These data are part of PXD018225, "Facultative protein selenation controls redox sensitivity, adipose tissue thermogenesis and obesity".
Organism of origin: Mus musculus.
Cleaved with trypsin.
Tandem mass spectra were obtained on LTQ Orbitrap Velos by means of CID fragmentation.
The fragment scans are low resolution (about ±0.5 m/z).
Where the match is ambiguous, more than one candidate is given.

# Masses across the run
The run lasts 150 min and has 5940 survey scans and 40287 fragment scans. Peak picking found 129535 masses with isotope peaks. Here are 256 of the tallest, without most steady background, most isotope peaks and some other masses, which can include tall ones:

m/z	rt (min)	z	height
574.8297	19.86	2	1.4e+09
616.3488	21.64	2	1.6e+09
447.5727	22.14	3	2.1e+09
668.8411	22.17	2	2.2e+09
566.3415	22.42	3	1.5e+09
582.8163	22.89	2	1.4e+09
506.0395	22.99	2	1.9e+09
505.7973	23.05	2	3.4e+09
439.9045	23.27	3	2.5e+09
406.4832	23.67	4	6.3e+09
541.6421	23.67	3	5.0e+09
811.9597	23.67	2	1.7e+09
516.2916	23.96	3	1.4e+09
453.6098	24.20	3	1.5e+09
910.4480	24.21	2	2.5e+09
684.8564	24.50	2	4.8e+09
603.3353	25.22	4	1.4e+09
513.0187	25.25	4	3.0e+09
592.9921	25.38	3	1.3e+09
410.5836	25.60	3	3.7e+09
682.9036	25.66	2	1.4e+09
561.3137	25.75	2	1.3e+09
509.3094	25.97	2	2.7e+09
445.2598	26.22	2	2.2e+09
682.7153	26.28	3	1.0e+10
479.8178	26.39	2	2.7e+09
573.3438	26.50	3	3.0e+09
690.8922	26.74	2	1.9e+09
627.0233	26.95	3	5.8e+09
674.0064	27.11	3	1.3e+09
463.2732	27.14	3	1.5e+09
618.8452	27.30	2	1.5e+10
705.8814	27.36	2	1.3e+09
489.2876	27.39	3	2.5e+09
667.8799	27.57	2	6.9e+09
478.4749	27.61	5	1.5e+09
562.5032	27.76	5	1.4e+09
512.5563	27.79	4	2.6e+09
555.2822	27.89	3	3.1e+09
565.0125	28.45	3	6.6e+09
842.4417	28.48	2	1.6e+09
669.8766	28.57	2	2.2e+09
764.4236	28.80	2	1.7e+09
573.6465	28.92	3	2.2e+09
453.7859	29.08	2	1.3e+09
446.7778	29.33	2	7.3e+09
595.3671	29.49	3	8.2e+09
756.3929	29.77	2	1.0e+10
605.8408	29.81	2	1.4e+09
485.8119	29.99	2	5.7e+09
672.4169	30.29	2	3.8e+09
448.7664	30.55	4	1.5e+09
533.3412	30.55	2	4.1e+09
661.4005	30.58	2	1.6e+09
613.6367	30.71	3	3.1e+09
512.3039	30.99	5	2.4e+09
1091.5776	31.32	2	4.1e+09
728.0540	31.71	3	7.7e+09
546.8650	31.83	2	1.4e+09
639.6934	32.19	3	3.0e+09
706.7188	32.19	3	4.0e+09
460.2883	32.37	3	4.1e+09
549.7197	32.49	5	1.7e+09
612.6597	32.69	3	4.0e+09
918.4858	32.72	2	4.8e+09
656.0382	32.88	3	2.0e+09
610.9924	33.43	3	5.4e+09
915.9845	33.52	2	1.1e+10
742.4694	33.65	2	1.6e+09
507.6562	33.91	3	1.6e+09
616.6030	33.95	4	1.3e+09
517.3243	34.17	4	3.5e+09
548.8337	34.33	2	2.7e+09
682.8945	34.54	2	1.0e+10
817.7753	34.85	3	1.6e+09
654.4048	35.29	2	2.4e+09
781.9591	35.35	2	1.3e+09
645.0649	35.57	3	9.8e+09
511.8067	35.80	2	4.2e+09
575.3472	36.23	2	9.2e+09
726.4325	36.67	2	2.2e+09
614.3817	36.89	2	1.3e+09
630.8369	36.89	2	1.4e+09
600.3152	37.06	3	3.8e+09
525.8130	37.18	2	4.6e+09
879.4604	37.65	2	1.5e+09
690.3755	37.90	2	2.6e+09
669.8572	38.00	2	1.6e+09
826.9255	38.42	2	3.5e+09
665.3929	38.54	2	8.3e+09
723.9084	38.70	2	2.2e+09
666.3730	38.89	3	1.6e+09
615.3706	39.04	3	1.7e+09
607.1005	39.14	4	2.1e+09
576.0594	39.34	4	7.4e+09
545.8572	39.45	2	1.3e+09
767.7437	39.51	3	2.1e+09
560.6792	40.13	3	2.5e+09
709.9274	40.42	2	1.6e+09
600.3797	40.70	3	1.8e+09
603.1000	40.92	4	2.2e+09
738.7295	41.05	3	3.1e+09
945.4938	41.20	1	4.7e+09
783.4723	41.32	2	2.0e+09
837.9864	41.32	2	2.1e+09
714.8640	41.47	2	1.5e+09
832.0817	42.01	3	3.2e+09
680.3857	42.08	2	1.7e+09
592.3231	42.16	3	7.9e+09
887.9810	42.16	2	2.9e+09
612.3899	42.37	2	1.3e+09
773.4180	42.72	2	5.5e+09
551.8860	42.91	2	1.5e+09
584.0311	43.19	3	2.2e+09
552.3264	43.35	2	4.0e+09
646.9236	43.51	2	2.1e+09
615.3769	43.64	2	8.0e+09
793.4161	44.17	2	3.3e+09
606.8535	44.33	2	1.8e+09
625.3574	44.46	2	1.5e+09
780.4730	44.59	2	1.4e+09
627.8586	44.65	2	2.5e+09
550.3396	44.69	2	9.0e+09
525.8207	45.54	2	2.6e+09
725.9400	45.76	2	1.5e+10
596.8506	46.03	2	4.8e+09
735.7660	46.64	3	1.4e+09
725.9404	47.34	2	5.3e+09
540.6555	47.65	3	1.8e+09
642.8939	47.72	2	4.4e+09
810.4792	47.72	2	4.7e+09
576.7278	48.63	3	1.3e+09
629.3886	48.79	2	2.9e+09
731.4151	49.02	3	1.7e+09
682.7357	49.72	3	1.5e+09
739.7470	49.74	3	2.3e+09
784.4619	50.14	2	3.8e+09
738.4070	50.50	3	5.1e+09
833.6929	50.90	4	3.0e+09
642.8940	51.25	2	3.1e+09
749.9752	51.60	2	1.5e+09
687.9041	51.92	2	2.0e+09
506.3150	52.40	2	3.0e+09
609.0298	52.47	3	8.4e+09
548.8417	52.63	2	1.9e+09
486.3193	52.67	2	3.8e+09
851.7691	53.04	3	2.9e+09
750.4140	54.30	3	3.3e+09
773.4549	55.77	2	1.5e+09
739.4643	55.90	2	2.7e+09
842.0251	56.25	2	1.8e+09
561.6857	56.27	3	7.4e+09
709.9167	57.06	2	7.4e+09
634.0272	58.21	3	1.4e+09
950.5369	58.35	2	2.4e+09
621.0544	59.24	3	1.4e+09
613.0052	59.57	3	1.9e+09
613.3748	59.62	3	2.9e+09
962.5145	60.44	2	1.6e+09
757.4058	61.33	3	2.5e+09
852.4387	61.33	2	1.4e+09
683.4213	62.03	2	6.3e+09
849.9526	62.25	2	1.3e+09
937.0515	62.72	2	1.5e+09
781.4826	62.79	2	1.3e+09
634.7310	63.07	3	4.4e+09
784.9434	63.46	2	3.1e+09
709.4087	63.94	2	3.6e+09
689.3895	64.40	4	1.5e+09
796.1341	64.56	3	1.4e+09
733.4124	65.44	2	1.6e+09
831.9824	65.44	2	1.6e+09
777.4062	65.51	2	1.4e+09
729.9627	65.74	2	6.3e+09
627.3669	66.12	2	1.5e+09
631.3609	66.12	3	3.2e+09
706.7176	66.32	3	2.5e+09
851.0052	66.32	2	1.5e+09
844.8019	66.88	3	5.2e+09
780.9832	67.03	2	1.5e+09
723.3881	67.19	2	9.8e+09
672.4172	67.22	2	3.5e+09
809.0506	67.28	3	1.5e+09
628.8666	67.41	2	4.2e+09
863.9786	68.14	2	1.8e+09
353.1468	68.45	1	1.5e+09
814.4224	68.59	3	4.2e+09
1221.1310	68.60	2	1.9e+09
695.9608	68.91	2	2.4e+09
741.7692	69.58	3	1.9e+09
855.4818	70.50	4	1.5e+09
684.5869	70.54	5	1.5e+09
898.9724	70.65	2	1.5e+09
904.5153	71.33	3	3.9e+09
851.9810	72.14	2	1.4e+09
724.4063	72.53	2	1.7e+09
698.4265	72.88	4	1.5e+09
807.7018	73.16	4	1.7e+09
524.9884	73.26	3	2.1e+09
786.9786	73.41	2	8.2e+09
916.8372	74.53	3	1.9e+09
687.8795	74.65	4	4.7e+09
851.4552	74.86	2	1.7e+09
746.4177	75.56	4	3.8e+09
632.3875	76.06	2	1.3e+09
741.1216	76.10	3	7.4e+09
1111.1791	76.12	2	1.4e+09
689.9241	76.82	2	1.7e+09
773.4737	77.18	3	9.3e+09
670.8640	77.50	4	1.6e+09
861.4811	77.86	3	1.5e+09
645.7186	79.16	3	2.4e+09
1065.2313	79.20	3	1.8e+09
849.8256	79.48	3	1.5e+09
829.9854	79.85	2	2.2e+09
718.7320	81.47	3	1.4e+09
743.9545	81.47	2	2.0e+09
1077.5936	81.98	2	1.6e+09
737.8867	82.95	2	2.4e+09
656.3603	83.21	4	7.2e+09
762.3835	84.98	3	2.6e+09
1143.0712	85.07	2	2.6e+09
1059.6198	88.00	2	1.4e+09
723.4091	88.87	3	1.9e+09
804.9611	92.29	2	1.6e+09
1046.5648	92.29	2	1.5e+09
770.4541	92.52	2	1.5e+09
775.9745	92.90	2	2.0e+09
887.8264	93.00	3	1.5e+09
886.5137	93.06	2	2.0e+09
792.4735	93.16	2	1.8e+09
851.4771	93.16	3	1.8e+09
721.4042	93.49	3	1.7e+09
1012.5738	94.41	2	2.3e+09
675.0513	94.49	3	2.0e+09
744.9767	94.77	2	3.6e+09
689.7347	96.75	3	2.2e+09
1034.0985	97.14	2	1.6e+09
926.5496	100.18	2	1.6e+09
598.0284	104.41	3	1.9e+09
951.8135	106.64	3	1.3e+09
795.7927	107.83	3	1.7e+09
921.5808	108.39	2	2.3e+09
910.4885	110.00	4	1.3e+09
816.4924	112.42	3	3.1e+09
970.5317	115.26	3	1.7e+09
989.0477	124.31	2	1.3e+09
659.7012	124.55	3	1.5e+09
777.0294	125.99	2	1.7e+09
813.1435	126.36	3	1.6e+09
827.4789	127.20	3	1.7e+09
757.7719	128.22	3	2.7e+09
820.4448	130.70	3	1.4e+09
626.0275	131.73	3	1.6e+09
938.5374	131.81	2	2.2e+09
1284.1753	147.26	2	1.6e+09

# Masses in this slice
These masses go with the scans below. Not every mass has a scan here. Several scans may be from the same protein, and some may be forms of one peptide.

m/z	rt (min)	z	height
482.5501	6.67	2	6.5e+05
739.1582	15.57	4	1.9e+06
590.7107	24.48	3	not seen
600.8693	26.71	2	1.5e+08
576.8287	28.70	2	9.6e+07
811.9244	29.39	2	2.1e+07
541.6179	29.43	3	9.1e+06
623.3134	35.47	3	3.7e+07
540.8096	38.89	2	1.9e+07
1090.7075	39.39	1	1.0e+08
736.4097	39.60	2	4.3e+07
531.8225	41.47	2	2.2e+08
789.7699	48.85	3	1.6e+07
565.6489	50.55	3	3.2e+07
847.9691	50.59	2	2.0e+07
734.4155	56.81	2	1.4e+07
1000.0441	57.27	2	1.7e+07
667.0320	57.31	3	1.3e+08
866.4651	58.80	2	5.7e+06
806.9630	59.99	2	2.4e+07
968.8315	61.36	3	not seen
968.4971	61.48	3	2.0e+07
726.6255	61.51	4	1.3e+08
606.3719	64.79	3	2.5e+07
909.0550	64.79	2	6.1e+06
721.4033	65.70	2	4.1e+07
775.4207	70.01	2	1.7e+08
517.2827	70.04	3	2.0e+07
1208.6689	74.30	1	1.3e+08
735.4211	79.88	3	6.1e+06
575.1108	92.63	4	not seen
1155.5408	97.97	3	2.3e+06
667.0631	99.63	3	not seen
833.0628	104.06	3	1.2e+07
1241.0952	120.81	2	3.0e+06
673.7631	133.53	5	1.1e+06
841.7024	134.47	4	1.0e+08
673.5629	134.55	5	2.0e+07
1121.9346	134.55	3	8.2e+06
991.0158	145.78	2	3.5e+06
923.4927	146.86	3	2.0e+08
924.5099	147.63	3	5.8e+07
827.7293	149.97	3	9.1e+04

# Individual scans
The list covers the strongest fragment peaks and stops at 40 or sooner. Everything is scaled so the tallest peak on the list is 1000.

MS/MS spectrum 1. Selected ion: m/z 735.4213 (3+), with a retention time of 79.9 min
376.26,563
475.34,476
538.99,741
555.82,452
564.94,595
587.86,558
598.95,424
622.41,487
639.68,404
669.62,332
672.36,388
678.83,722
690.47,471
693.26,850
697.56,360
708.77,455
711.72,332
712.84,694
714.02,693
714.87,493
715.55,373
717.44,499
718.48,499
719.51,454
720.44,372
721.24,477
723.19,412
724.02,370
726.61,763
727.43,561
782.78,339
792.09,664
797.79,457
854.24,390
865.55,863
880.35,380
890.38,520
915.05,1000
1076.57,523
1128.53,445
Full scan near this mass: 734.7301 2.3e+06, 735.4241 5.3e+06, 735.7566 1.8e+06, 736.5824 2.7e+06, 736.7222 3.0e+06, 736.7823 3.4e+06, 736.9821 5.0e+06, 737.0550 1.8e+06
What each peak is:
y1 +K(+229.16)	376.26
y2 +V	475.34
y3 +F	622.41
y5 +EE	880.35
y7 +PV	1076.57
y7²⁺	538.99
y13³⁺	587.86
b8	1128.53
b8²⁺	564.94
b12²⁺	792.09
b13²⁺ +F	865.55
b14²⁺ +V	915.05
Ranked matches:
  (+229.16)-TLHIFASEPVEEFVK(+229.16) (90%)
From: Integrin alpha-L (Itgal, P24063)

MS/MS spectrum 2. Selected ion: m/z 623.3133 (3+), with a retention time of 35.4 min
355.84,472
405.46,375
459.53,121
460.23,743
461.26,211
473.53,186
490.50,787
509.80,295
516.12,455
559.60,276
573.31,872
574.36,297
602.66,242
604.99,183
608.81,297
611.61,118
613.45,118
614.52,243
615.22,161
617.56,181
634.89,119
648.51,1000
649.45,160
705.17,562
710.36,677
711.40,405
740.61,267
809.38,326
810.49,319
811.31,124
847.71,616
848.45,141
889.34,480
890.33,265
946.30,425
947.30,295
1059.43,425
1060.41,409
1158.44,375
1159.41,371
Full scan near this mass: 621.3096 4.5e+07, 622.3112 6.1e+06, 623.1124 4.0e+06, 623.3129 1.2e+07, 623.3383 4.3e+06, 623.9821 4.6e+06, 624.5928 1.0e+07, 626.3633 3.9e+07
What each peak is:
y4	460.23
y5 +I	573.31
y6 +H	710.36
y6²⁺	355.84
y7 +V	809.38
y7²⁺	405.46
y9²⁺ +GI	490.50
y11²⁺ +ND	604.99
b5	889.34
b6 +G	946.30
b7 +I	1059.43
b8 +V	1158.44
b9²⁺ +H	648.51
b11²⁺ +IA	740.61
b13²⁺ +VD	847.71
precursor-H2O³⁺	617.56
y4 M+1	461.26
y5 M+1	574.36
y6 M+1	711.40
b5 M+1	890.33
b6 M+1	947.30
Ranked matches:
  (+229.16)-C(+125.05)SDNDGIVHIAVDR (99%)
From: Inner nuclear membrane protein Man1 (Lemd3, Q9WU40)

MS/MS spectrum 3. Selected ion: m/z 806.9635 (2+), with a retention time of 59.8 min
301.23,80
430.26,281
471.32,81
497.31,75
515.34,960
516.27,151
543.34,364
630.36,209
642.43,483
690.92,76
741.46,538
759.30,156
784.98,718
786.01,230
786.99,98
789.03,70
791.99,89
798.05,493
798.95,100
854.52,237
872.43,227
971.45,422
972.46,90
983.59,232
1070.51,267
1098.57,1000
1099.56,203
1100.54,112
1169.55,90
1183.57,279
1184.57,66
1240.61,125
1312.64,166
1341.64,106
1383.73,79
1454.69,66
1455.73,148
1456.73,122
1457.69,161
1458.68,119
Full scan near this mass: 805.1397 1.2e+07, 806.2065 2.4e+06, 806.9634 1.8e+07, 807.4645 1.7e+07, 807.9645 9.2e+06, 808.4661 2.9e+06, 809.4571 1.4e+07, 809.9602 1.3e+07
What each peak is:
y6	630.36
y7 +E	759.30
y8 +I	872.43
y9 +V	971.45
y10 +V	1070.51
y11 +L	1183.57
y12 +E	1312.64
b1 +(+229.16)-A	301.23
b2 +E	430.26
b3 +L	543.34
b4 +V	642.43
b5 +V	741.46
b6 +I	854.52
b7 +E	983.59
b8 +D	1098.57
b9 +A	1169.55
b10 +A	1240.61
b11 +T	1341.64
y5-H2O	497.31
a3 or y5	515.34
precursor-H2O²⁺	798.05
y9 M+1	972.46
b8 M+1	1099.56
y11 M+1	1184.57
Ranked matches:
  (+229.16)-AELVVIEDAATPR (99%)
From: Paralemmin-1 (Palm, Q9Z0P4)

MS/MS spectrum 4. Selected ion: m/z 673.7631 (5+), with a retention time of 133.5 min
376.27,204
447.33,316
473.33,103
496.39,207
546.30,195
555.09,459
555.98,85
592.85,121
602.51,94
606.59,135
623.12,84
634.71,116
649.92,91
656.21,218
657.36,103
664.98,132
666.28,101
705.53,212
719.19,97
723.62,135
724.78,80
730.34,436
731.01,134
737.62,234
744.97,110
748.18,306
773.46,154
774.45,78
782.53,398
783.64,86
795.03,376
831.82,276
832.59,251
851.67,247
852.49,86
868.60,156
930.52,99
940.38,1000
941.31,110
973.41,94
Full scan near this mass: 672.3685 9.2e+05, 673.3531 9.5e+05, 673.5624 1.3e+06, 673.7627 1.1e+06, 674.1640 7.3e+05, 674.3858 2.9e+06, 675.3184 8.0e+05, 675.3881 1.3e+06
What each peak is:
y1 +K(+229.16)	376.27
y2 +A	447.33
y3 +V	546.30
y10²⁺	737.62
y11²⁺ +D	795.03
y12²⁺ +L	851.67
b4²⁺	496.39
b6²⁺ +PD	602.51
b9²⁺ +MTQ	782.53
b17³⁺	868.60
b19³⁺ +SQ	940.38
b20³⁺ or b4-H2O	973.41
Ranked matches:
  (+229.16)-EQFK(+229.16)PDMTQVLDC(+125.05)IFSHSQVAK(+229.16) with an M+1 precursor (99%)
From: Acetyl-CoA carboxylase 2 (Acacb, E9Q4Z2)

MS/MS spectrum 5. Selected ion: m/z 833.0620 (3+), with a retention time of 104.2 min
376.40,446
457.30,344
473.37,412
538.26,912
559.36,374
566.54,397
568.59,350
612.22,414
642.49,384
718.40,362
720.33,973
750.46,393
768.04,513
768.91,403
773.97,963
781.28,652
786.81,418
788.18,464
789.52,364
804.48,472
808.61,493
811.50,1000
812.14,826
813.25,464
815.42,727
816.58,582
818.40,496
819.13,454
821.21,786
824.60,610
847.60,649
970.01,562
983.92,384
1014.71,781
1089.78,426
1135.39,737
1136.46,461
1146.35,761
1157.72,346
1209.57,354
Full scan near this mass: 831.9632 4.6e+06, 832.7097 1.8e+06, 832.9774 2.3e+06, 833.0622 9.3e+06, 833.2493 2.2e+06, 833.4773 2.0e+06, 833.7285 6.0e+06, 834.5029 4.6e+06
What each peak is:
y7	804.48
b5	818.40
b8 +FAV	1135.39
b12²⁺	773.97
b13²⁺ +M(+15.99)	847.60
b17²⁺	1089.78
b18²⁺ +I	1146.35
b8 M+1	1136.46
Ranked matches:
  (+229.16)-STGC(+125.05)DFAVSPNLM(+15.99)PMQQIST (60%)
From: Succinyl-CoA:3-ketoacid coenzyme A transferase 1, mitochondrial (Oxct1, Q9D0K2), if the peptide is right

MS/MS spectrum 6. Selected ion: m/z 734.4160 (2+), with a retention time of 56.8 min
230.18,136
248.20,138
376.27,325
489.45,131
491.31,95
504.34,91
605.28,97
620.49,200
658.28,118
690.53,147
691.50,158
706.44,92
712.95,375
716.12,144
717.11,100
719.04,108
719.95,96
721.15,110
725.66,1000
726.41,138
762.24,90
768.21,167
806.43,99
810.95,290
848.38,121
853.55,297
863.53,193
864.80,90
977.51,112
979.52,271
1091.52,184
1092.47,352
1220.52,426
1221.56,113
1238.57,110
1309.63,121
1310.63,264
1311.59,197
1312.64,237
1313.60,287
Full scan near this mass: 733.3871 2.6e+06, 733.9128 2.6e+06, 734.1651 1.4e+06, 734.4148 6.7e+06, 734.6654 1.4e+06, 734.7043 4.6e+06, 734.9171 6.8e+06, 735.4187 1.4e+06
What each peak is:
y1 +K(+229.16)	376.27
y2 +I	489.45
y3 +M	620.49
y4 +W	806.43
y5 +G	863.53
y6 +N	977.51
y7 +N	1091.52
b2 +(+229.16)-FN	491.31
b3 +N	605.28
b5 +GW	848.38
b6 +M	979.52
b7 +I	1092.47
precursor-H2O²⁺	725.66
Ranked matches:
  (+229.16)-FNNGWMIK(+229.16) (99%)
From: MIT domain-containing protein 1 (Mitd1, Q8VDV8)

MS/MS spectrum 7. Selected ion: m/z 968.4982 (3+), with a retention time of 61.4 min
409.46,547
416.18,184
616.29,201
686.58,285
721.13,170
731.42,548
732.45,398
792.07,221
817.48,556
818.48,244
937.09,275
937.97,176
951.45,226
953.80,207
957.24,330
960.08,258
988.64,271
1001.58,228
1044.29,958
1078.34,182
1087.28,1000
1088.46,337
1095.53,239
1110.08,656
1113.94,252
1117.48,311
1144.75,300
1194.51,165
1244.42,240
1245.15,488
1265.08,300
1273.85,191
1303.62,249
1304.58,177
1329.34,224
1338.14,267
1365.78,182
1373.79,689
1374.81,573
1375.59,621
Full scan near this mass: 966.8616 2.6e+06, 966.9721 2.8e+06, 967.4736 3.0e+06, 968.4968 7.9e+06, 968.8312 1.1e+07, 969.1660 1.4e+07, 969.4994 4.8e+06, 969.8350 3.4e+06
What each peak is:
y4	686.58
y5 +M	817.48
y5²⁺	409.46
y8 +NAD	1117.48
y9 +W	1303.62
y10²⁺ +H	721.13
y16²⁺	1087.28
y17²⁺ +D	1144.75
y18²⁺ +V	1194.51
y19²⁺ +T	1244.42
b1 +(+229.16)-W	416.18
b3 +TV	616.29
b4 +D	731.42
b6 +EQ	988.64
b13²⁺	951.45
b15²⁺ +AD	1044.29
b19²⁺	1265.08
b11-H2O²⁺	792.07
y5 M+1	818.48
y9 M+1	1304.58
Ranked matches:
  (+229.16)-WTVDEQVQFTHWNADMPGRK(+229.16) (99%)
From: Macrophage mannose receptor 1 (Mrc1, Q61830)

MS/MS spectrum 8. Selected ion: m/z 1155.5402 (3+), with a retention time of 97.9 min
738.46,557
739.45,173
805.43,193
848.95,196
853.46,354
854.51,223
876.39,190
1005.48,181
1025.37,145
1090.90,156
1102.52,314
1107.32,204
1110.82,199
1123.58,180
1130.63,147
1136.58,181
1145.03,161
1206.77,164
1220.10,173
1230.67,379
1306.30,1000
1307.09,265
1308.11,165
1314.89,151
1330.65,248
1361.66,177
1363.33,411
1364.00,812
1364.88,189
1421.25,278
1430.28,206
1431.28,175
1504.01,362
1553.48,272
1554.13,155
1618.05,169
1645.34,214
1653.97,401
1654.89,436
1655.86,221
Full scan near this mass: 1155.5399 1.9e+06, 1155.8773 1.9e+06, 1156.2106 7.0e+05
What each peak is:
y4	738.46
y5 +D	853.46
y7 +GD	1025.37
y12²⁺	848.95
y21²⁺	1430.28
y22²⁺ +F	1504.01
y23²⁺ +V	1553.48
b5	805.43
b6 +A	876.39
b7 +E	1005.48
b17²⁺	1220.10
b19²⁺ +GD	1306.30
b20²⁺ +D	1364.00
y8-NH3	1136.58
y4 M+1	739.45
y5 M+1	854.51
Ranked matches:
  (+229.16)-EVFSLAEFC(+125.05)EEEEEERQGDDNFTK(+229.16) with an M+1 precursor (80%)
  (+229.16)-EVFSLAEFC(+125.05)EEEEEERQ(+0.98)GDDNFTK(+229.16) (5%)
The 1 Da shift has two readings: isotope or deamidation.
From: Protein FAM114A2 (Fam114a2, Q8VE88)

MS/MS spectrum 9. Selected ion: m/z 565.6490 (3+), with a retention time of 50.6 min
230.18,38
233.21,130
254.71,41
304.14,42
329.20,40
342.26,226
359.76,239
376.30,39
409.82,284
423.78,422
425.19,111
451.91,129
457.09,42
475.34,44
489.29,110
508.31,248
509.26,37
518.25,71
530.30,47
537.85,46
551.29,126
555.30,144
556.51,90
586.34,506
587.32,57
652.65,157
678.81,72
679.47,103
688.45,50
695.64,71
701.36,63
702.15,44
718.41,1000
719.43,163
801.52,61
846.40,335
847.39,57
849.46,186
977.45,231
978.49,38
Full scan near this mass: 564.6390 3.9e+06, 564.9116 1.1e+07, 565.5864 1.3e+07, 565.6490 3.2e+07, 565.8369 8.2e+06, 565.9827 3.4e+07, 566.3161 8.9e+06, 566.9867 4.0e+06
What each peak is:
y4	508.31
y4²⁺	254.71
y6 +PL	718.41
y6²⁺	359.76
y7 +M	849.46
y7²⁺	425.19
y9²⁺ +PY	555.30
b3 +(+229.16)-DLQ	586.34
b4²⁺ +P	342.26
b5 +Y	846.40
b5²⁺	423.78
b6 +M	977.45
b6²⁺	489.29
b7²⁺ +P	537.85
y6-NH3	701.36
y4 M+1	509.26
b3 M+1	587.32
y6 M+1	719.43
b5 M+1	847.39
b6 M+1	978.49
Ranked matches:
  (+229.16)-DLQPYMPLPHVR (90%)
From: Inner nuclear membrane protein Man1 (Lemd3, Q9WU40)

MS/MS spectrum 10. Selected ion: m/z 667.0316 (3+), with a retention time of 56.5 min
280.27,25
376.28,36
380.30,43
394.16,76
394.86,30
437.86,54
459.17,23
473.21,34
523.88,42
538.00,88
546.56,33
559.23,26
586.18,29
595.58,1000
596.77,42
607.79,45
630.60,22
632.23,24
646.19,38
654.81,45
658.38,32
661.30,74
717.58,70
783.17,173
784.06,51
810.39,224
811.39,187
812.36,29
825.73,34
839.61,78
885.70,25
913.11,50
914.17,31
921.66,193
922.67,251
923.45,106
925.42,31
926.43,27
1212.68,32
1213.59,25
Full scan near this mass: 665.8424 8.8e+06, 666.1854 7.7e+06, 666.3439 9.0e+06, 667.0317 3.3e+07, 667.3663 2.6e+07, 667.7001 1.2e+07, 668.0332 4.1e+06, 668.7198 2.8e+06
What each peak is:
y6	810.39
y7 +D	925.42
y10 +SAE	1212.68
b2 +(+229.16)-K(+229.16)A	658.38
b4²⁺ +ES	437.86
b6²⁺ +AE	538.00
b7²⁺ +D	595.58
b9²⁺ +FP	717.58
b10²⁺ +M	783.17
b11²⁺ +L	839.61
b12²⁺ +F	913.11
a2	630.60
y10 M+1	1213.59
Ranked matches:
  (+229.16)-K(+229.16)AESAEDFPMLFR (99%)
From: Acetyl-CoA carboxylase 2 (Acacb, E9Q4Z2)

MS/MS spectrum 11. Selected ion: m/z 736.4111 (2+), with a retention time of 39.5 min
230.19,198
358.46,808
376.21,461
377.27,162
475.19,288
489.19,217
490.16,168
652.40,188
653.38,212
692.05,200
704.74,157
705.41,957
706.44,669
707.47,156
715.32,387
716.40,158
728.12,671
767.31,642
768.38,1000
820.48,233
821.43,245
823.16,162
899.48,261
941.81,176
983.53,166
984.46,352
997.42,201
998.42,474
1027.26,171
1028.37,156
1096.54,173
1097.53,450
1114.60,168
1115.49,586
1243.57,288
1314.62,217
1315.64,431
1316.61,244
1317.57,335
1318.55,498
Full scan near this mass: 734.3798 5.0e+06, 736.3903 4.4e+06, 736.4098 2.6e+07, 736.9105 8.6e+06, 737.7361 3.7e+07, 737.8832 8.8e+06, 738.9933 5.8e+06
What each peak is:
y1 +K(+229.16)	376.21
y2 +V	475.19
y4 +MV	705.41
y5 +D	820.48
y6 +Y	983.53
y7 +M	1114.60
b2 +(+229.16)-QM	489.19
b3 +Y	652.40
b4 +D	767.31
b6 +MV	997.42
b7 +V	1096.54
y7-NH3	1097.53
y1 M+1	377.27
Ranked matches:
  (+229.16)-QMYDMVVK(+229.16) (99%)
From: Inner nuclear membrane protein Man1 (Lemd3, Q9WU40)

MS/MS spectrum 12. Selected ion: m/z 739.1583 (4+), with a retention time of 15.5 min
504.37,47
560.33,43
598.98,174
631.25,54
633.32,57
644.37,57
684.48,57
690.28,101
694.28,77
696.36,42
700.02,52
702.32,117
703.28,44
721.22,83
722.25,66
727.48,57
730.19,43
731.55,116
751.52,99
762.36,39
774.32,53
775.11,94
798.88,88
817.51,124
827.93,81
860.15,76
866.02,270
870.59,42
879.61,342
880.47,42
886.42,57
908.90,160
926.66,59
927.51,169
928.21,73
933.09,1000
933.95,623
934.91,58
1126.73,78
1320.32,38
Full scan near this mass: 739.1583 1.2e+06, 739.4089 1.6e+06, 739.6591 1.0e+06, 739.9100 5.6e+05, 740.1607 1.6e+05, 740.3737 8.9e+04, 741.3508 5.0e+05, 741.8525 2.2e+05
What each peak is:
y2 +QK(+229.16)	504.37
y3 +E	633.32
y4 +E	762.36
y7²⁺ +PAK(+229.16)	644.37
y12²⁺	879.61
y15³⁺ +PGR	690.28
y17²⁺ +PS	1126.73
y17³⁺	751.52
y18³⁺ +A	775.11
y19³⁺ +A	798.88
y20³⁺ +S	827.93
y21³⁺ +N	866.02
b3 +(+229.16)-ENS	560.33
b4 +A	631.25
b5 +A	702.32
b7 +PS	886.42
b10²⁺ +PGR	598.98
b18³⁺	731.55
b20³⁺ +EE	817.51
y12-H2O²⁺	870.59
b17-H2O²⁺	908.90
b5 M+1	703.28
Ranked matches:
  (+229.16)-ENSAAPSPGRPQSASPAK(+229.16)EEQK(+229.16) (99%)
From: Paralemmin-1 (Palm, Q9Z0P4)

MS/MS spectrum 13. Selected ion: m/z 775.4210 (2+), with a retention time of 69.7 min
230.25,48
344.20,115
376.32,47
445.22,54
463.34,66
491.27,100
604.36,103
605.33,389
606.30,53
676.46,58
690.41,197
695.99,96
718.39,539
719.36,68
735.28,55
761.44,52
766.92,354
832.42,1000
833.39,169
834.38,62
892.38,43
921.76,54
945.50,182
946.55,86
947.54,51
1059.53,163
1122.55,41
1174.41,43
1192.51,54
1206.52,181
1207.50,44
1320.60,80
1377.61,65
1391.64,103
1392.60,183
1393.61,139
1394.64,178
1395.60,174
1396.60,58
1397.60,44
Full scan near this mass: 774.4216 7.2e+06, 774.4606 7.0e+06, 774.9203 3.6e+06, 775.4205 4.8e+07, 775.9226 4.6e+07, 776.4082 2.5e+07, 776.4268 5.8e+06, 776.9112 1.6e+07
What each peak is:
y1 +K(+229.16)	376.32
y2 +C(+125.05)	604.36
y3 +M	735.28
y4 +P	832.42
y5 +L	945.50
y6 +N	1059.53
y7 +F	1206.52
b1 +(+229.16)-N	344.20
b2 +F	491.27
b3 +N	605.33
b4 +L	718.39
b7 +PMC(+125.05)	1174.41
a2	463.34
a4	690.41
b3 M+1	606.30
b4 M+1	719.36
y4 M+1	833.39
y7 M+1	1207.50
Ranked matches:
  (+229.16)-NFNLPMC(+125.05)K(+229.16) (99%)
From: Succinyl-CoA:3-ketoacid coenzyme A transferase 1, mitochondrial (Oxct1, Q9D0K2)

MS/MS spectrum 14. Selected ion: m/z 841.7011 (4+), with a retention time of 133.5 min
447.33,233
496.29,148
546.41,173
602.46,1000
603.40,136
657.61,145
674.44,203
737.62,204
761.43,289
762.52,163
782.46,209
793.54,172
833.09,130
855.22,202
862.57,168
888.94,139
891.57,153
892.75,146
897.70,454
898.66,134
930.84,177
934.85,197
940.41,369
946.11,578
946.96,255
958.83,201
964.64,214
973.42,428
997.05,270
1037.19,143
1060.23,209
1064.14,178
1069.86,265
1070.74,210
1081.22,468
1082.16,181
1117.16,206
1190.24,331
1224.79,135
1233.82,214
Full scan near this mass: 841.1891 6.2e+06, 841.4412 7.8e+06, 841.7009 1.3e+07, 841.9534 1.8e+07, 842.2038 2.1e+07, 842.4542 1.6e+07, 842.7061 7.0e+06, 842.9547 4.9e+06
What each peak is:
y2 +AK(+229.16)	447.33
y3 +V	546.41
y4 +Q	674.44
y5 +S	761.43
y10²⁺	737.62
y16²⁺	1081.22
b4²⁺	496.29
b6²⁺ +PD	602.46
b9²⁺ +MTQ	782.46
b11²⁺ +VL	888.94
b12²⁺ +D	946.11
b13²⁺ +C(+125.05)	1060.23
b15²⁺ +IF	1190.24
b16²⁺ +S	1233.82
b18³⁺ +HS	897.70
b19³⁺ +Q	940.41
b20³⁺ +V	973.42
b16-H2O²⁺	1224.79
y5 M+1	762.52
Ranked matches:
  (+229.16)-EQFK(+229.16)PDMTQVLDC(+125.05)IFSHSQVAK(+229.16) (99%)
From: Acetyl-CoA carboxylase 2 (Acacb, E9Q4Z2)

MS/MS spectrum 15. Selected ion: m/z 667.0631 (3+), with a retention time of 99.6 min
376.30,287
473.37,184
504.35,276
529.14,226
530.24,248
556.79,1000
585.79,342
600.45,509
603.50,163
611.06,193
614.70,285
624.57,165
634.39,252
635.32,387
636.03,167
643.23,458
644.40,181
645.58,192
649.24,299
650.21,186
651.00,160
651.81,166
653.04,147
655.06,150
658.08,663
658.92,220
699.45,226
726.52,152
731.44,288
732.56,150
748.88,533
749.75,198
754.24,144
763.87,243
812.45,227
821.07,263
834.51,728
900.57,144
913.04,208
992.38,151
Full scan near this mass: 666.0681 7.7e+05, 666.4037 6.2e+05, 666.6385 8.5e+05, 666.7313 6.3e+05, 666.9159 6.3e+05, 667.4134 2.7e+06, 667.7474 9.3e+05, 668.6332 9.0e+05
What each peak is: no ion series assigned
Ranked matches: unidentified

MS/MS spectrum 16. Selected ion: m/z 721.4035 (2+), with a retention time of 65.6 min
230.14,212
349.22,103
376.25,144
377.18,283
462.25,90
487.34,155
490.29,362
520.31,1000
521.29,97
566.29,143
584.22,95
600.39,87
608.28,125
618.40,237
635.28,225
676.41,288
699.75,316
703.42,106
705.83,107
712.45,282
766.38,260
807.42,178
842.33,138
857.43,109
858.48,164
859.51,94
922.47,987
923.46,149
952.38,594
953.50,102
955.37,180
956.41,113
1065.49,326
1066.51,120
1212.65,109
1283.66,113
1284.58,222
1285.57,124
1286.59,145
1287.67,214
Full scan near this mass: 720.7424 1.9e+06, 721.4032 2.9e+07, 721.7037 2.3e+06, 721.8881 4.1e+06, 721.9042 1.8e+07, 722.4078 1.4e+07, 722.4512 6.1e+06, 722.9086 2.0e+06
What each peak is:
y1 +K(+229.16)	376.25
y3 +GS	520.31
y4 +D	635.28
y5 +M	766.38
y6 +W	952.38
y7 +I	1065.49
b1 +(+229.16)-F	377.18
b2 +I	490.29
b3 +W	676.41
b4 +M	807.42
b5 +D	922.47
b7 +GS	1066.51
y4-NH3	618.40
a1	349.22
a2	462.25
precursor-H2O²⁺	712.45
y3 M+1	521.29
b5 M+1	923.46
y6 M+1	953.50
Ranked matches:
  (+229.16)-FIWMDGSK(+229.16) (99%)
From: Macrophage mannose receptor 1 (Mrc1, Q61830)

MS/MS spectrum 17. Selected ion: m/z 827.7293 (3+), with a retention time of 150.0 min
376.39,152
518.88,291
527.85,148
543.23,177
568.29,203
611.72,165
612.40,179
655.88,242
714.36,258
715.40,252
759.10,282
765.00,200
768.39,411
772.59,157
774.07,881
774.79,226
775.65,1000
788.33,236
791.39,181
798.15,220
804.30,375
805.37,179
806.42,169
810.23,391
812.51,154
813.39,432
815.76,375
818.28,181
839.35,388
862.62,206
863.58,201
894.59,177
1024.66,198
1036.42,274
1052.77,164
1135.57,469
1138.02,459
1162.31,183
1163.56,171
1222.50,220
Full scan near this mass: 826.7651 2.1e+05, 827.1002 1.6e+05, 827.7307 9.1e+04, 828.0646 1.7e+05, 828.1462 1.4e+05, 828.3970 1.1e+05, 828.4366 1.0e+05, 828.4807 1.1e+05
What each peak is:
y7	804.30
b5	818.28
b7 +FA	1036.42
b7²⁺	518.88
b8 +V	1135.57
b9 +S	1222.50
b12²⁺ +PNL	774.07
b13²⁺ +M	839.35
b18²⁺	1138.02
b12-H2O²⁺	765.00
y7 M+1	805.37
Ranked matches:
  (+229.16)-STGC(+125.05)DFAVSPNLMPMQQIST (90%)
From: Succinyl-CoA:3-ketoacid coenzyme A transferase 1, mitochondrial (Oxct1, Q9D0K2)

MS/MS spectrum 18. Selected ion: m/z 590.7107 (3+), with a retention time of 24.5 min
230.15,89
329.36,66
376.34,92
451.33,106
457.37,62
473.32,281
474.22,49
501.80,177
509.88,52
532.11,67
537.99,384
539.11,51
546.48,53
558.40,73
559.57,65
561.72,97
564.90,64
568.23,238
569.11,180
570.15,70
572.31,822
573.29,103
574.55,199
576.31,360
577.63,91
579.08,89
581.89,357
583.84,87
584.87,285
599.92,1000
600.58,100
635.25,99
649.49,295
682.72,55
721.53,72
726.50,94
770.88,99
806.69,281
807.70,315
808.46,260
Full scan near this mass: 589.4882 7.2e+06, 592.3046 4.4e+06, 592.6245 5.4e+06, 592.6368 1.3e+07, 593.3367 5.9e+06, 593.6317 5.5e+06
What each peak is:
y1 +K(+229.16)	376.34
y2 +P	473.32
y4²⁺ +AK(+229.16)	451.33
y5²⁺ +T	501.80
y7²⁺ +PV	599.92
y9²⁺ +QD	721.53
b1 +(+229.16)-V	329.36
b2 +Q	457.37
b3 +D	572.31
b8²⁺	649.49
precursor-H2O³⁺	584.87
y2 M+1	474.22
b3 M+1	573.29
Ranked matches:
  (+229.16)-VQDPVTAK(+229.16)PK(+229.16) (99%)
From: Bifunctional methylenetetrahydrofolate dehydrogenase/cyclohydrolase, mitochondrial (Mthfd2, P18155)

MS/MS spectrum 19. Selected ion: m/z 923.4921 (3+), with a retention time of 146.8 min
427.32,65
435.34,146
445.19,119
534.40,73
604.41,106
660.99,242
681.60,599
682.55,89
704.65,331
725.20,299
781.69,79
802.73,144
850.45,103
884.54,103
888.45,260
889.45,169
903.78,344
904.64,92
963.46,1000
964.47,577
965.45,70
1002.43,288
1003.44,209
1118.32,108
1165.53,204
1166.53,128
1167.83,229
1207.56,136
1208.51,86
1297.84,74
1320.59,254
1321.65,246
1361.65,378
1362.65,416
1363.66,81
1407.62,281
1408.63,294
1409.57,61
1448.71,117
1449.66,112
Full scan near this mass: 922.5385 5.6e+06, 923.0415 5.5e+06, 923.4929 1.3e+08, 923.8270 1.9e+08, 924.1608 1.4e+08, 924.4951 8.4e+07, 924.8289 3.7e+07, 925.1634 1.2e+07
What each peak is:
y3 +FIR	435.34
y4 +V	534.40
y7 +PQE	888.45
y7²⁺	445.19
y8 +N	1002.43
y9 +Y	1165.53
y11 +PV	1361.65
y11²⁺	681.60
y12 +S	1448.71
y12²⁺	725.20
y13²⁺ +L	781.69
y15²⁺ +PF	903.78
b5	850.45
b6 +I	963.46
b8 +PF	1207.56
b8²⁺	604.41
b9 +L	1320.59
b9²⁺	660.99
b10 +S	1407.62
b10²⁺	704.65
b12²⁺ +PV	802.73
b17²⁺	1118.32
b18²⁺ +V	1167.83
b20²⁺ +FI	1297.84
y7 M+1	889.45
b6 M+1	964.47
y8 M+1	1003.44
y9 M+1	1166.53
b8 M+1	1208.51
b9 M+1	1321.65
b10 M+1	1408.63
y12 M+1	1449.66
Ranked matches:
  (+229.16)-NYVEDIPFLSPVYNPQEVFIR (99%)
From: Lysophosphatidic acid phosphatase type 6 (Acp6, Q8BP40)

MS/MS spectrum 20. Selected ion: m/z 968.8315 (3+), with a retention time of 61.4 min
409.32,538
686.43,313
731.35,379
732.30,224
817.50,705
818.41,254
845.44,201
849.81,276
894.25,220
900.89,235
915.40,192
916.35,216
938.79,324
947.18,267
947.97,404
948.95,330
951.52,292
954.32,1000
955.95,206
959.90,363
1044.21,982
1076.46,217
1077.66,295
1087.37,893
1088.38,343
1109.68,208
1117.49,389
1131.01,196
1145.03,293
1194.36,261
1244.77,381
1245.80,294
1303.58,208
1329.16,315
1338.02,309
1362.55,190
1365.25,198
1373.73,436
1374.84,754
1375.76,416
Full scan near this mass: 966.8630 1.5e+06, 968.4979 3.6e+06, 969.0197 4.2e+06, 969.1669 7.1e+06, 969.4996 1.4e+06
What each peak is:
y4	686.43
y5 +M	817.50
y5²⁺	409.32
y8 +NAD	1117.49
y9 +W	1303.58
y17²⁺	1145.03
y18²⁺ +V	1194.36
y19²⁺ +T	1244.77
b4	731.35
b9	1362.55
b12²⁺ +THW	894.25
b15²⁺ +NAD	1044.21
b16²⁺ +M	1109.68
y6-NH3	915.40
y5 M+1	818.41
Ranked matches:
  (+229.16)-WTVDEQVQFTHWNADMPGRK(+229.16) with an M+1 precursor (95%)
From: Macrophage mannose receptor 1 (Mrc1, Q61830)

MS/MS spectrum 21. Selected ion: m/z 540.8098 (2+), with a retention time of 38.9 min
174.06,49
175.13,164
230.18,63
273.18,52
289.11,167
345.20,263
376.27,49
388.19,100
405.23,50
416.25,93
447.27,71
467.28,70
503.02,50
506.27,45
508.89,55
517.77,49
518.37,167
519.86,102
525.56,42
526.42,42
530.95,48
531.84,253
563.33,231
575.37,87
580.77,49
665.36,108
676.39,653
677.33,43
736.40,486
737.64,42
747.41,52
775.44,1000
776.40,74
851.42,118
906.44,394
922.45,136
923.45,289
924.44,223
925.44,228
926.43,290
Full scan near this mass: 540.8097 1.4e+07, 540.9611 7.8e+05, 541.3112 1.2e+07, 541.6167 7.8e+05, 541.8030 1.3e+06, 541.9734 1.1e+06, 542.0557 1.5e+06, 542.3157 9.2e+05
What each peak is:
y1 +R	175.13
y3 +VM	405.23
y4 +L	518.37
y5 +F	665.36
y6 +A	736.40
b1 +(+229.16)-D	345.20
b2 +A	416.25
b3 +F	563.33
b4 +L	676.39
b5 +V	775.44
b6 +M	906.44
y2-NH3	289.11
a5	747.41
a2 or y3-NH3	388.19
precursor-H2O²⁺	531.84
b4 M+1	677.33
b5 M+1	776.40
Ranked matches:
  (+229.16)-DAFLVMR (99%)
From: Toll-like receptor 7 (Tlr7, P58681)

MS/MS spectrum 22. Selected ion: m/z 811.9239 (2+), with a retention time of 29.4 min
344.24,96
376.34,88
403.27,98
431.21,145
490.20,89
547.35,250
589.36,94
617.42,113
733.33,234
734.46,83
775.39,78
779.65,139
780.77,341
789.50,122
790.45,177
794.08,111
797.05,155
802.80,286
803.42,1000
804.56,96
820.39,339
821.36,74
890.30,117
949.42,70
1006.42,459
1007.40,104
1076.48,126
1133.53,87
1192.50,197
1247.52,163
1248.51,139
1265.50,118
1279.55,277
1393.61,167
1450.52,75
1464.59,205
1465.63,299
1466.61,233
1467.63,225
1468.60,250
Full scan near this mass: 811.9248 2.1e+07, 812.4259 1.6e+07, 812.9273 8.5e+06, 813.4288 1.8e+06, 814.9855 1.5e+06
What each peak is:
y1 +K(+229.16)	376.34
y2 +N	490.20
y3 +G	547.35
y4 +W	733.33
y5 +S	820.39
y6 +E	949.42
y7 +G	1006.42
y8 +W	1192.50
y9 +S	1279.55
b1 +(+229.16)-N	344.24
b2 +S	431.21
b3 +W	617.42
b6 +GES	890.30
b7 +W	1076.48
b8 +G	1133.53
b9 +N	1247.52
a2	403.27
a3	589.36
a5	775.39
precursor-H2O²⁺	802.80
y4 M+1	734.46
y5 M+1	821.36
y7 M+1	1007.40
b9 M+1	1248.51
Ranked matches:
  (+229.16)-NSWGESWGNK(+229.16) (99%)
From: Cathepsin K (Ctsk, P55097)

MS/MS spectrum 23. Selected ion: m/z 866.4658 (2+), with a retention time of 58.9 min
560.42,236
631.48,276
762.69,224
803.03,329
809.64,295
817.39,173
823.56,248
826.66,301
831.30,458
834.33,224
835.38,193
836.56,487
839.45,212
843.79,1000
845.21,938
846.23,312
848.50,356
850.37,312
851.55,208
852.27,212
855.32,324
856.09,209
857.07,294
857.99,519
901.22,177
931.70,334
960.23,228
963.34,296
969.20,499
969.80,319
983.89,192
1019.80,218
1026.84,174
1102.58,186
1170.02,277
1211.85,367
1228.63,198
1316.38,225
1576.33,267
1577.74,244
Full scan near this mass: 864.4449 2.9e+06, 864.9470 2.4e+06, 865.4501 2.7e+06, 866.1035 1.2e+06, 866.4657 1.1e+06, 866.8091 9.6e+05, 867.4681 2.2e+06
What each peak is:
y4	831.30
b5	901.22
b7 +C(+125.05)V	1228.63
a3	631.48
Ranked matches:
  (+229.16)-WENLEC(+125.05)VQK(+229.16) (95%)
From: Macrophage mannose receptor 1 (Mrc1, Q61830)

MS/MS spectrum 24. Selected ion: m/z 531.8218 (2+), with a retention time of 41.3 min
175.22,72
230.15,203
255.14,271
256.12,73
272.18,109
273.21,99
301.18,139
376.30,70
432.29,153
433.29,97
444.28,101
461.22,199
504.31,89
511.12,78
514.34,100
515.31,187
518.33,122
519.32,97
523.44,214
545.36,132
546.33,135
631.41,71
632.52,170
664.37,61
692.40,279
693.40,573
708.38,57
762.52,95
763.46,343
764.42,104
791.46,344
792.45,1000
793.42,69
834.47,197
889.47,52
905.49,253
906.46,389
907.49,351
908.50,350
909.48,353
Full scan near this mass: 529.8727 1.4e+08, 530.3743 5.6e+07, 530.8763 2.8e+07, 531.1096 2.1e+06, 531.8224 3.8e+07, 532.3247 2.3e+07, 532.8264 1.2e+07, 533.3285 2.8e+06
What each peak is:
y1 +R	175.22
y2 +P	272.18
y4 +FV	518.33
y5 +L	631.41
y6 +M	762.52
b1 +(+229.16)-A	301.18
b2 +M	432.29
b3 +L	545.36
b4 +F	692.40
b5 +V	791.46
y2-NH3	255.14
a4	664.37
Ranked matches:
  (+229.16)-AMLFVPR (99%)
From: Xaa-Pro aminopeptidase 3 (Xpnpep3, B7ZMP1)

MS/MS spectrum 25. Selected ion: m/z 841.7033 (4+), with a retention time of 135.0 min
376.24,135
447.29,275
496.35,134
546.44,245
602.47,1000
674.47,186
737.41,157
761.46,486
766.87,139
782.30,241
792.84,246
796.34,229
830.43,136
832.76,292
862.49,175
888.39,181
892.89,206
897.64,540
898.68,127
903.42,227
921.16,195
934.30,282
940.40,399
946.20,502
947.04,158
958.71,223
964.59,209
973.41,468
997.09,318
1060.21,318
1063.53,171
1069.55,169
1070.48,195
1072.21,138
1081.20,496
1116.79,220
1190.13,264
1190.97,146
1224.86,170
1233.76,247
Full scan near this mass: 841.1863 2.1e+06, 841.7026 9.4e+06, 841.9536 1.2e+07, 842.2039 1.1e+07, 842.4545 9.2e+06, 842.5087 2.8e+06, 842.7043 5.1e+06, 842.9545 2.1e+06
The same precursor as scan 14, but 2 min later. Recurring here: that scan's b19³⁺, b20³⁺, y2, y3, y4, y5, y10²⁺ and y16²⁺.
What each peak is:
y1 +K(+229.16)	376.24
y2 +A	447.29
y3 +V	546.44
y4 +Q	674.47
y5 +S	761.46
y10²⁺	737.41
y16²⁺	1081.20
b4²⁺	496.35
b6²⁺ +PD	602.47
b11²⁺	888.39
b12²⁺ +D	946.20
b13²⁺ +C(+125.05)	1060.21
b14²⁺ +I	1116.79
b15²⁺ +F	1190.13
b16²⁺ +S	1233.76
b18³⁺ +HS	897.64
b19³⁺ +Q	940.40
b20³⁺ +V	973.41
b21³⁺ +A	997.09
y16-H2O²⁺	1072.21
b16-H2O²⁺	1224.86
Ranked matches:
  (+229.16)-EQFK(+229.16)PDMTQVLDC(+125.05)IFSHSQVAK(+229.16) (99%)
From: Acetyl-CoA carboxylase 2 (Acacb, E9Q4Z2)

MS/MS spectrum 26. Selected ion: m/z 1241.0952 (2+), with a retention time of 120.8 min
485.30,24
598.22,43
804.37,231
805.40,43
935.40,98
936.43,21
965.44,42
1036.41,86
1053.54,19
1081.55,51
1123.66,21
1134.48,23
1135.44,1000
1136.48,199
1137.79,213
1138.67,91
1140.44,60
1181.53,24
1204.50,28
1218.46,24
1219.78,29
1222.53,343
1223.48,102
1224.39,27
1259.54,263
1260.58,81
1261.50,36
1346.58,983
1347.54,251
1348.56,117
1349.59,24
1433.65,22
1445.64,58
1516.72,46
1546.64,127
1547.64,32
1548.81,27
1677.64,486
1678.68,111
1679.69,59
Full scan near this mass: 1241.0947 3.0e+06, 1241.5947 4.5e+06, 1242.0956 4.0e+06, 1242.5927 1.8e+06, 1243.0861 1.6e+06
The same neutral mass as scan 17, in a different charge state, but 29 min earlier. Shared peaks include that scan's b7, b8, b9 and y7.
What each peak is:
y7	804.37
y8 +M	935.40
y11 +PNL	1259.54
y12 +S	1346.58
y13 +V	1445.64
y14 +A	1516.72
b6	965.44
b7 +A	1036.41
b8 +V	1135.44
b9 +S	1222.53
b11 +PN	1433.65
b12 +L	1546.64
b13 +M	1677.64
b9-H2O	1204.50
y7 M+1	805.40
y8 M+1	936.43
b8 M+1	1136.48
b9 M+1	1223.48
y11 M+1	1260.58
y12 M+1	1347.54
b12 M+1	1547.64
b13 M+1	1678.68
Ranked matches:
  (+229.16)-STGC(+125.05)DFAVSPNLMPMQQIST (90%)
From: Succinyl-CoA:3-ketoacid coenzyme A transferase 1, mitochondrial (Oxct1, Q9D0K2)

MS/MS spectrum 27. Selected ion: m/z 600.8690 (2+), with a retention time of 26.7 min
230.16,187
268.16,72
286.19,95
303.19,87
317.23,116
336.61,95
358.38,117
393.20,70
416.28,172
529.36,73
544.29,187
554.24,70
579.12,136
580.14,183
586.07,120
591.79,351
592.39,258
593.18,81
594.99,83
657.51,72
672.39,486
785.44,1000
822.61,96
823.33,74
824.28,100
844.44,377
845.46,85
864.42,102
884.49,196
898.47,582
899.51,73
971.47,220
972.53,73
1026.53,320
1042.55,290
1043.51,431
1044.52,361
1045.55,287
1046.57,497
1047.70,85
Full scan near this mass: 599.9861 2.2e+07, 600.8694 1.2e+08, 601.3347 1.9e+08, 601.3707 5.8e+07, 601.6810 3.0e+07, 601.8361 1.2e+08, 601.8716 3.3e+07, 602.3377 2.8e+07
What each peak is:
y2 +QR	303.19
y4 +LI	529.36
y5 +Q	657.51
y6 +Q	785.44
y6²⁺	393.20
y7 +V	884.49
b1 +(+229.16)-S	317.23
b3 +VQ	544.29
b4 +Q	672.39
b6 +LI	898.47
b7 +Q	1026.53
y2-NH3	286.19
y3 or b2	416.28
precursor-H2O²⁺	591.79
b6 M+1	899.51
Ranked matches:
  (+229.16)-SVQQLIQR (99%)
From: Xaa-Pro aminopeptidase 3 (Xpnpep3, B7ZMP1)

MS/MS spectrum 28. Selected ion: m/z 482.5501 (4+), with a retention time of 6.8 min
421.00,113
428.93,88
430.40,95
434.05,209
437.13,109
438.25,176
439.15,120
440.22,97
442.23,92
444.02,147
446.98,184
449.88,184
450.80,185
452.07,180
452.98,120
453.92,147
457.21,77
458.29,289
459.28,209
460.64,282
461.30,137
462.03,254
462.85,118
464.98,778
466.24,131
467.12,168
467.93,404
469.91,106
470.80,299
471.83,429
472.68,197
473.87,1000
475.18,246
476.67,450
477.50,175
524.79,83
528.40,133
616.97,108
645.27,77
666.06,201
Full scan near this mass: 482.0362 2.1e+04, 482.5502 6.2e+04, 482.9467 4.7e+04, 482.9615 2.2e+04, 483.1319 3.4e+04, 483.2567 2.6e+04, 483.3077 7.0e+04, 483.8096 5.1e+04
What each peak is: no ion series assigned
Ranked matches: none found

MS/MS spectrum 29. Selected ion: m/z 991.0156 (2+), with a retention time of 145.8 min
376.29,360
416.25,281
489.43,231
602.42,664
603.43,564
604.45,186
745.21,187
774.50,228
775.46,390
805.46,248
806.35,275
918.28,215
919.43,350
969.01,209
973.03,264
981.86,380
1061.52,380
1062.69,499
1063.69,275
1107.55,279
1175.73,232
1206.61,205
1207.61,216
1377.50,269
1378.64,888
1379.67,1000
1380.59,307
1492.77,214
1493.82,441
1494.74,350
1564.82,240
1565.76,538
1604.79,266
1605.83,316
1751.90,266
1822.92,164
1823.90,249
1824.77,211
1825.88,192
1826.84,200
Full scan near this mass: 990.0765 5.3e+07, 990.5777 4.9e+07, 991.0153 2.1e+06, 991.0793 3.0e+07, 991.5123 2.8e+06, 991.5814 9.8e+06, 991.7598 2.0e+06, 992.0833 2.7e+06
What each peak is: no ion series assigned
Ranked matches: no reliable match

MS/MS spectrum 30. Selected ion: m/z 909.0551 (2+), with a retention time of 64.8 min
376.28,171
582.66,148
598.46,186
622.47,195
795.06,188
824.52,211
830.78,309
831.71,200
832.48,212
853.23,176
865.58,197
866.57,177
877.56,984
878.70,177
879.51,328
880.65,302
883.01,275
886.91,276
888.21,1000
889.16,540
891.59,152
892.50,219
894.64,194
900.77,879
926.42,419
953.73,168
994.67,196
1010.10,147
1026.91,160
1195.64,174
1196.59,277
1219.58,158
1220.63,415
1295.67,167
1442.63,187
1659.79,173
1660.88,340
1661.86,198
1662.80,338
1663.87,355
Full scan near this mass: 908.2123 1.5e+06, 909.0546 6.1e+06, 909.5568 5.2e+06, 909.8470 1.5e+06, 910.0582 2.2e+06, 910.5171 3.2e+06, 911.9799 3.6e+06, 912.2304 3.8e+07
What each peak is:
y1 +K(+229.16)	376.28
y3 +VF	622.47
y8	1219.58
b3 +(+229.16)-VLR	598.46
b5 +PE	824.52
b6 +E	953.73
b8 +LE	1195.64
Ranked matches:
  (+229.16)-VLRPEELEVFK(+229.16) (90%)
From: Bifunctional methylenetetrahydrofolate dehydrogenase/cyclohydrolase, mitochondrial (Mthfd2, P18155)

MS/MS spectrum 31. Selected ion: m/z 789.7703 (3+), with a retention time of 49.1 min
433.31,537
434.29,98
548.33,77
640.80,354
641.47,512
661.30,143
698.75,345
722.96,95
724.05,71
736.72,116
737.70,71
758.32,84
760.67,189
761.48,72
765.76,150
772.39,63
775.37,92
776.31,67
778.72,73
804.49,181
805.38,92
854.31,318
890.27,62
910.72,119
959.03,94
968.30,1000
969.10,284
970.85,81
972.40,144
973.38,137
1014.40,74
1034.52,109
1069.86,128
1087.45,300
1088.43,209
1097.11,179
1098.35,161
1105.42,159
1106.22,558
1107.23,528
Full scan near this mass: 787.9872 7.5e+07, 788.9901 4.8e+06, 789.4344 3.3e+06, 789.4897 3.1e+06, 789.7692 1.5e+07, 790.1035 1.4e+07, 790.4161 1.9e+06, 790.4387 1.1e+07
What each peak is:
y2 +GK(+229.16)	433.31
y3 +D	548.33
y4 +I	661.30
y7²⁺ +K(+229.16)YV	640.80
y8²⁺ +D	698.75
y13²⁺	1034.52
b6	972.40
b7 +D	1087.45
b8²⁺ +K(+229.16)	722.96
b9²⁺ +Y	804.49
b10²⁺ +V	854.31
b11²⁺ +I	910.72
b12²⁺ +D	968.30
b12-H2O²⁺	959.03
y2 M+1	434.29
b7 M+1	1088.43
Ranked matches:
  (+229.16)-ALC(+125.05)TNDDK(+229.16)YVIDGK(+229.16) (99%)
From: Rho GTPase-activating protein 35 (Arhgap35, Q91YM2)

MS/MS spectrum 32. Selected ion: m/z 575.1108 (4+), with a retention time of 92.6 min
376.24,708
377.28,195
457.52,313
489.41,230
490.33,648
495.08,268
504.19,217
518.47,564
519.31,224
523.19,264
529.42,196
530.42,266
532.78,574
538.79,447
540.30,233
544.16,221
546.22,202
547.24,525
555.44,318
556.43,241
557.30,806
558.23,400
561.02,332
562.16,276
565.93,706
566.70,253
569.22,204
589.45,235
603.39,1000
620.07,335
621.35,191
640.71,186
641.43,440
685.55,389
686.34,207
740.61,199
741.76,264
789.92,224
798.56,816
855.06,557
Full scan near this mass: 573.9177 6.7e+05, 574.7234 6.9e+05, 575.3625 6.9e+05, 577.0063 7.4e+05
What each peak is:
y1 +K(+229.16)	376.24
y2 +N	490.33
y3 +V	589.45
b10²⁺	685.55
b10³⁺	457.52
b11³⁺ +L	495.08
b12²⁺ +I	798.56
b12³⁺	532.78
b13²⁺ +L	855.06
y1 M+1	377.28
Ranked matches:
  (+229.16)-DNHLVHLPLTLILVNK(+229.16) (98%)
From: Rho GTPase-activating protein 35 (Arhgap35, Q91YM2)

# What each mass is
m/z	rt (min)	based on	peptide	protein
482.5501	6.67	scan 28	unknown	-
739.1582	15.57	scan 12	(+229.16)-ENSAAPSPGRPQSASPAK(+229.16)EEQK(+229.16)	Palm
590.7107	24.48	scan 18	(+229.16)-VQDPVTAK(+229.16)PK(+229.16)	Mthfd2
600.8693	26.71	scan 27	(+229.16)-SVQQLIQR	Xpnpep3
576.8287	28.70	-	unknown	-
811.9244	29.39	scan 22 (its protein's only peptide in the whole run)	(+229.16)-NSWGESWGNK(+229.16)	Ctsk (rests on one peptide)
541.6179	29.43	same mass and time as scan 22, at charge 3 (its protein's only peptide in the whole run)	(+229.16)-NSWGESWGNK(+229.16)	Ctsk (rests on one peptide)
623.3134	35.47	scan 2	(+229.16)-C(+125.05)SDNDGIVHIAVDR	Lemd3
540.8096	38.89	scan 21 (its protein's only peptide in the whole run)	(+229.16)-DAFLVMR	Tlr7 (rests on one peptide)
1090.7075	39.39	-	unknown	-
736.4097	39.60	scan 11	(+229.16)-QMYDMVVK(+229.16)	Lemd3
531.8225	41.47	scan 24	(+229.16)-AMLFVPR	Xpnpep3
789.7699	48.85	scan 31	(+229.16)-ALC(+125.05)TNDDK(+229.16)YVIDGK(+229.16)	Arhgap35
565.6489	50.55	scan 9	(+229.16)-DLQPYMPLPHVR	Lemd3
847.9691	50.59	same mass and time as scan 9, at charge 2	(+229.16)-DLQPYMPLPHVR	Lemd3
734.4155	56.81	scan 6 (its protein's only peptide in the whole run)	(+229.16)-FNNGWMIK(+229.16)	Mitd1 (rests on one peptide)
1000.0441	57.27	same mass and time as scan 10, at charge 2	(+229.16)-K(+229.16)AESAEDFPMLFR	Acacb
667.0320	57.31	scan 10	(+229.16)-K(+229.16)AESAEDFPMLFR	Acacb
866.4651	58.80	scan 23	(+229.16)-WENLEC(+125.05)VQK(+229.16)	Mrc1
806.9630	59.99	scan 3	(+229.16)-AELVVIEDAATPR	Palm
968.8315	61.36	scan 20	(+229.16)-WTVDEQVQFTHWNADMPGRK(+229.16) with an M+1 precursor	Mrc1
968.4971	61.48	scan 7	(+229.16)-WTVDEQVQFTHWNADMPGRK(+229.16)	Mrc1
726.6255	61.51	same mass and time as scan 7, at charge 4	(+229.16)-WTVDEQVQFTHWNADMPGRK(+229.16)	Mrc1
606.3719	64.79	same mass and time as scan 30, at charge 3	(+229.16)-VLRPEELEVFK(+229.16)	Mthfd2
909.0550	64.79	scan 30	(+229.16)-VLRPEELEVFK(+229.16)	Mthfd2
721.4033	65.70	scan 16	(+229.16)-FIWMDGSK(+229.16)	Mrc1
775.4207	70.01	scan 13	(+229.16)-NFNLPMC(+125.05)K(+229.16)	Oxct1
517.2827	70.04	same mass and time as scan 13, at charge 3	(+229.16)-NFNLPMC(+125.05)K(+229.16)	Oxct1
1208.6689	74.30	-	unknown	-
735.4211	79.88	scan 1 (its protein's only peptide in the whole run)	(+229.16)-TLHIFASEPVEEFVK(+229.16)	Itgal (rests on one peptide)
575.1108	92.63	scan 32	(+229.16)-DNHLVHLPLTLILVNK(+229.16)	Arhgap35
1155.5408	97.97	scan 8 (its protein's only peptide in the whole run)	(+229.16)-EVFSLAEFC(+125.05)EEEEEERQGDDNFTK(+229.16) with an M+1 precursor (uncertain)	Fam114a2 (rests on one peptide)
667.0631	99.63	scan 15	unknown	-
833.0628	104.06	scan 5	(+229.16)-STGC(+125.05)DFAVSPNLM(+15.99)PMQQIST (uncertain)	Oxct1, if the peptide is right
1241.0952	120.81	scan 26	(+229.16)-STGC(+125.05)DFAVSPNLMPMQQIST	Oxct1
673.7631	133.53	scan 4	(+229.16)-EQFK(+229.16)PDMTQVLDC(+125.05)IFSHSQVAK(+229.16) with an M+1 precursor	Acacb
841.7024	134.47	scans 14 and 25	(+229.16)-EQFK(+229.16)PDMTQVLDC(+125.05)IFSHSQVAK(+229.16)	Acacb
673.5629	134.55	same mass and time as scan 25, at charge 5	(+229.16)-EQFK(+229.16)PDMTQVLDC(+125.05)IFSHSQVAK(+229.16)	Acacb
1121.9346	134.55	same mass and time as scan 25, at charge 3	(+229.16)-EQFK(+229.16)PDMTQVLDC(+125.05)IFSHSQVAK(+229.16)	Acacb
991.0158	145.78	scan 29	unknown	-
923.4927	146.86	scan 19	(+229.16)-NYVEDIPFLSPVYNPQEVFIR	Acp6
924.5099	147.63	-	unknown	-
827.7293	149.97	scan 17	(+229.16)-STGC(+125.05)DFAVSPNLMPMQQIST	Oxct1

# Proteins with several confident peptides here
- Scans 2, 9 and 11: 3 peptides of Inner nuclear membrane protein Man1 (Lemd3, Q9WU40). These scans cover residues 675-682, 699-710 and 824-837 of its 921 residues.
- Scans 3 and 12: 2 peptides of Paralemmin-1 (Palm, Q9Z0P4). These scans cover residues 110-131 and 325-337 of its 383 residues.
- Scans 4, 10, 14 and 25: 2 peptides of Acetyl-CoA carboxylase 2 (Acacb, E9Q4Z2). These scans cover residues 456-468 and 1148-1169 of its 2448 residues.
- Scans 7, 16, 20 and 23: 3 peptides of Macrophage mannose receptor 1 (Mrc1, Q61830). These scans cover residues 327-335, 578-597 and 872-879 of its 1456 residues.
- Scans 13, 17 and 26: 2 peptides of Succinyl-CoA:3-ketoacid coenzyme A transferase 1, mitochondrial (Oxct1, Q9D0K2). These scans cover residues 229-236 and 501-520 of its 520 residues. Scan 5 may belong here too.
- Scans 18 and 30: 2 peptides of Bifunctional methylenetetrahydrofolate dehydrogenase/cyclohydrolase, mitochondrial (Mthfd2, P18155). These scans cover residues 279-288 and 331-341 of its 350 residues.
- Scans 24 and 27: 2 peptides of Xaa-Pro aminopeptidase 3 (Xpnpep3, B7ZMP1). These scans cover residues 149-155 and 235-242 of its 506 residues.
- Scans 31 and 32: 2 peptides of Rho GTPase-activating protein 35 (Arhgap35, Q91YM2). These scans cover residues 618-631 and 690-705 of its 1499 residues.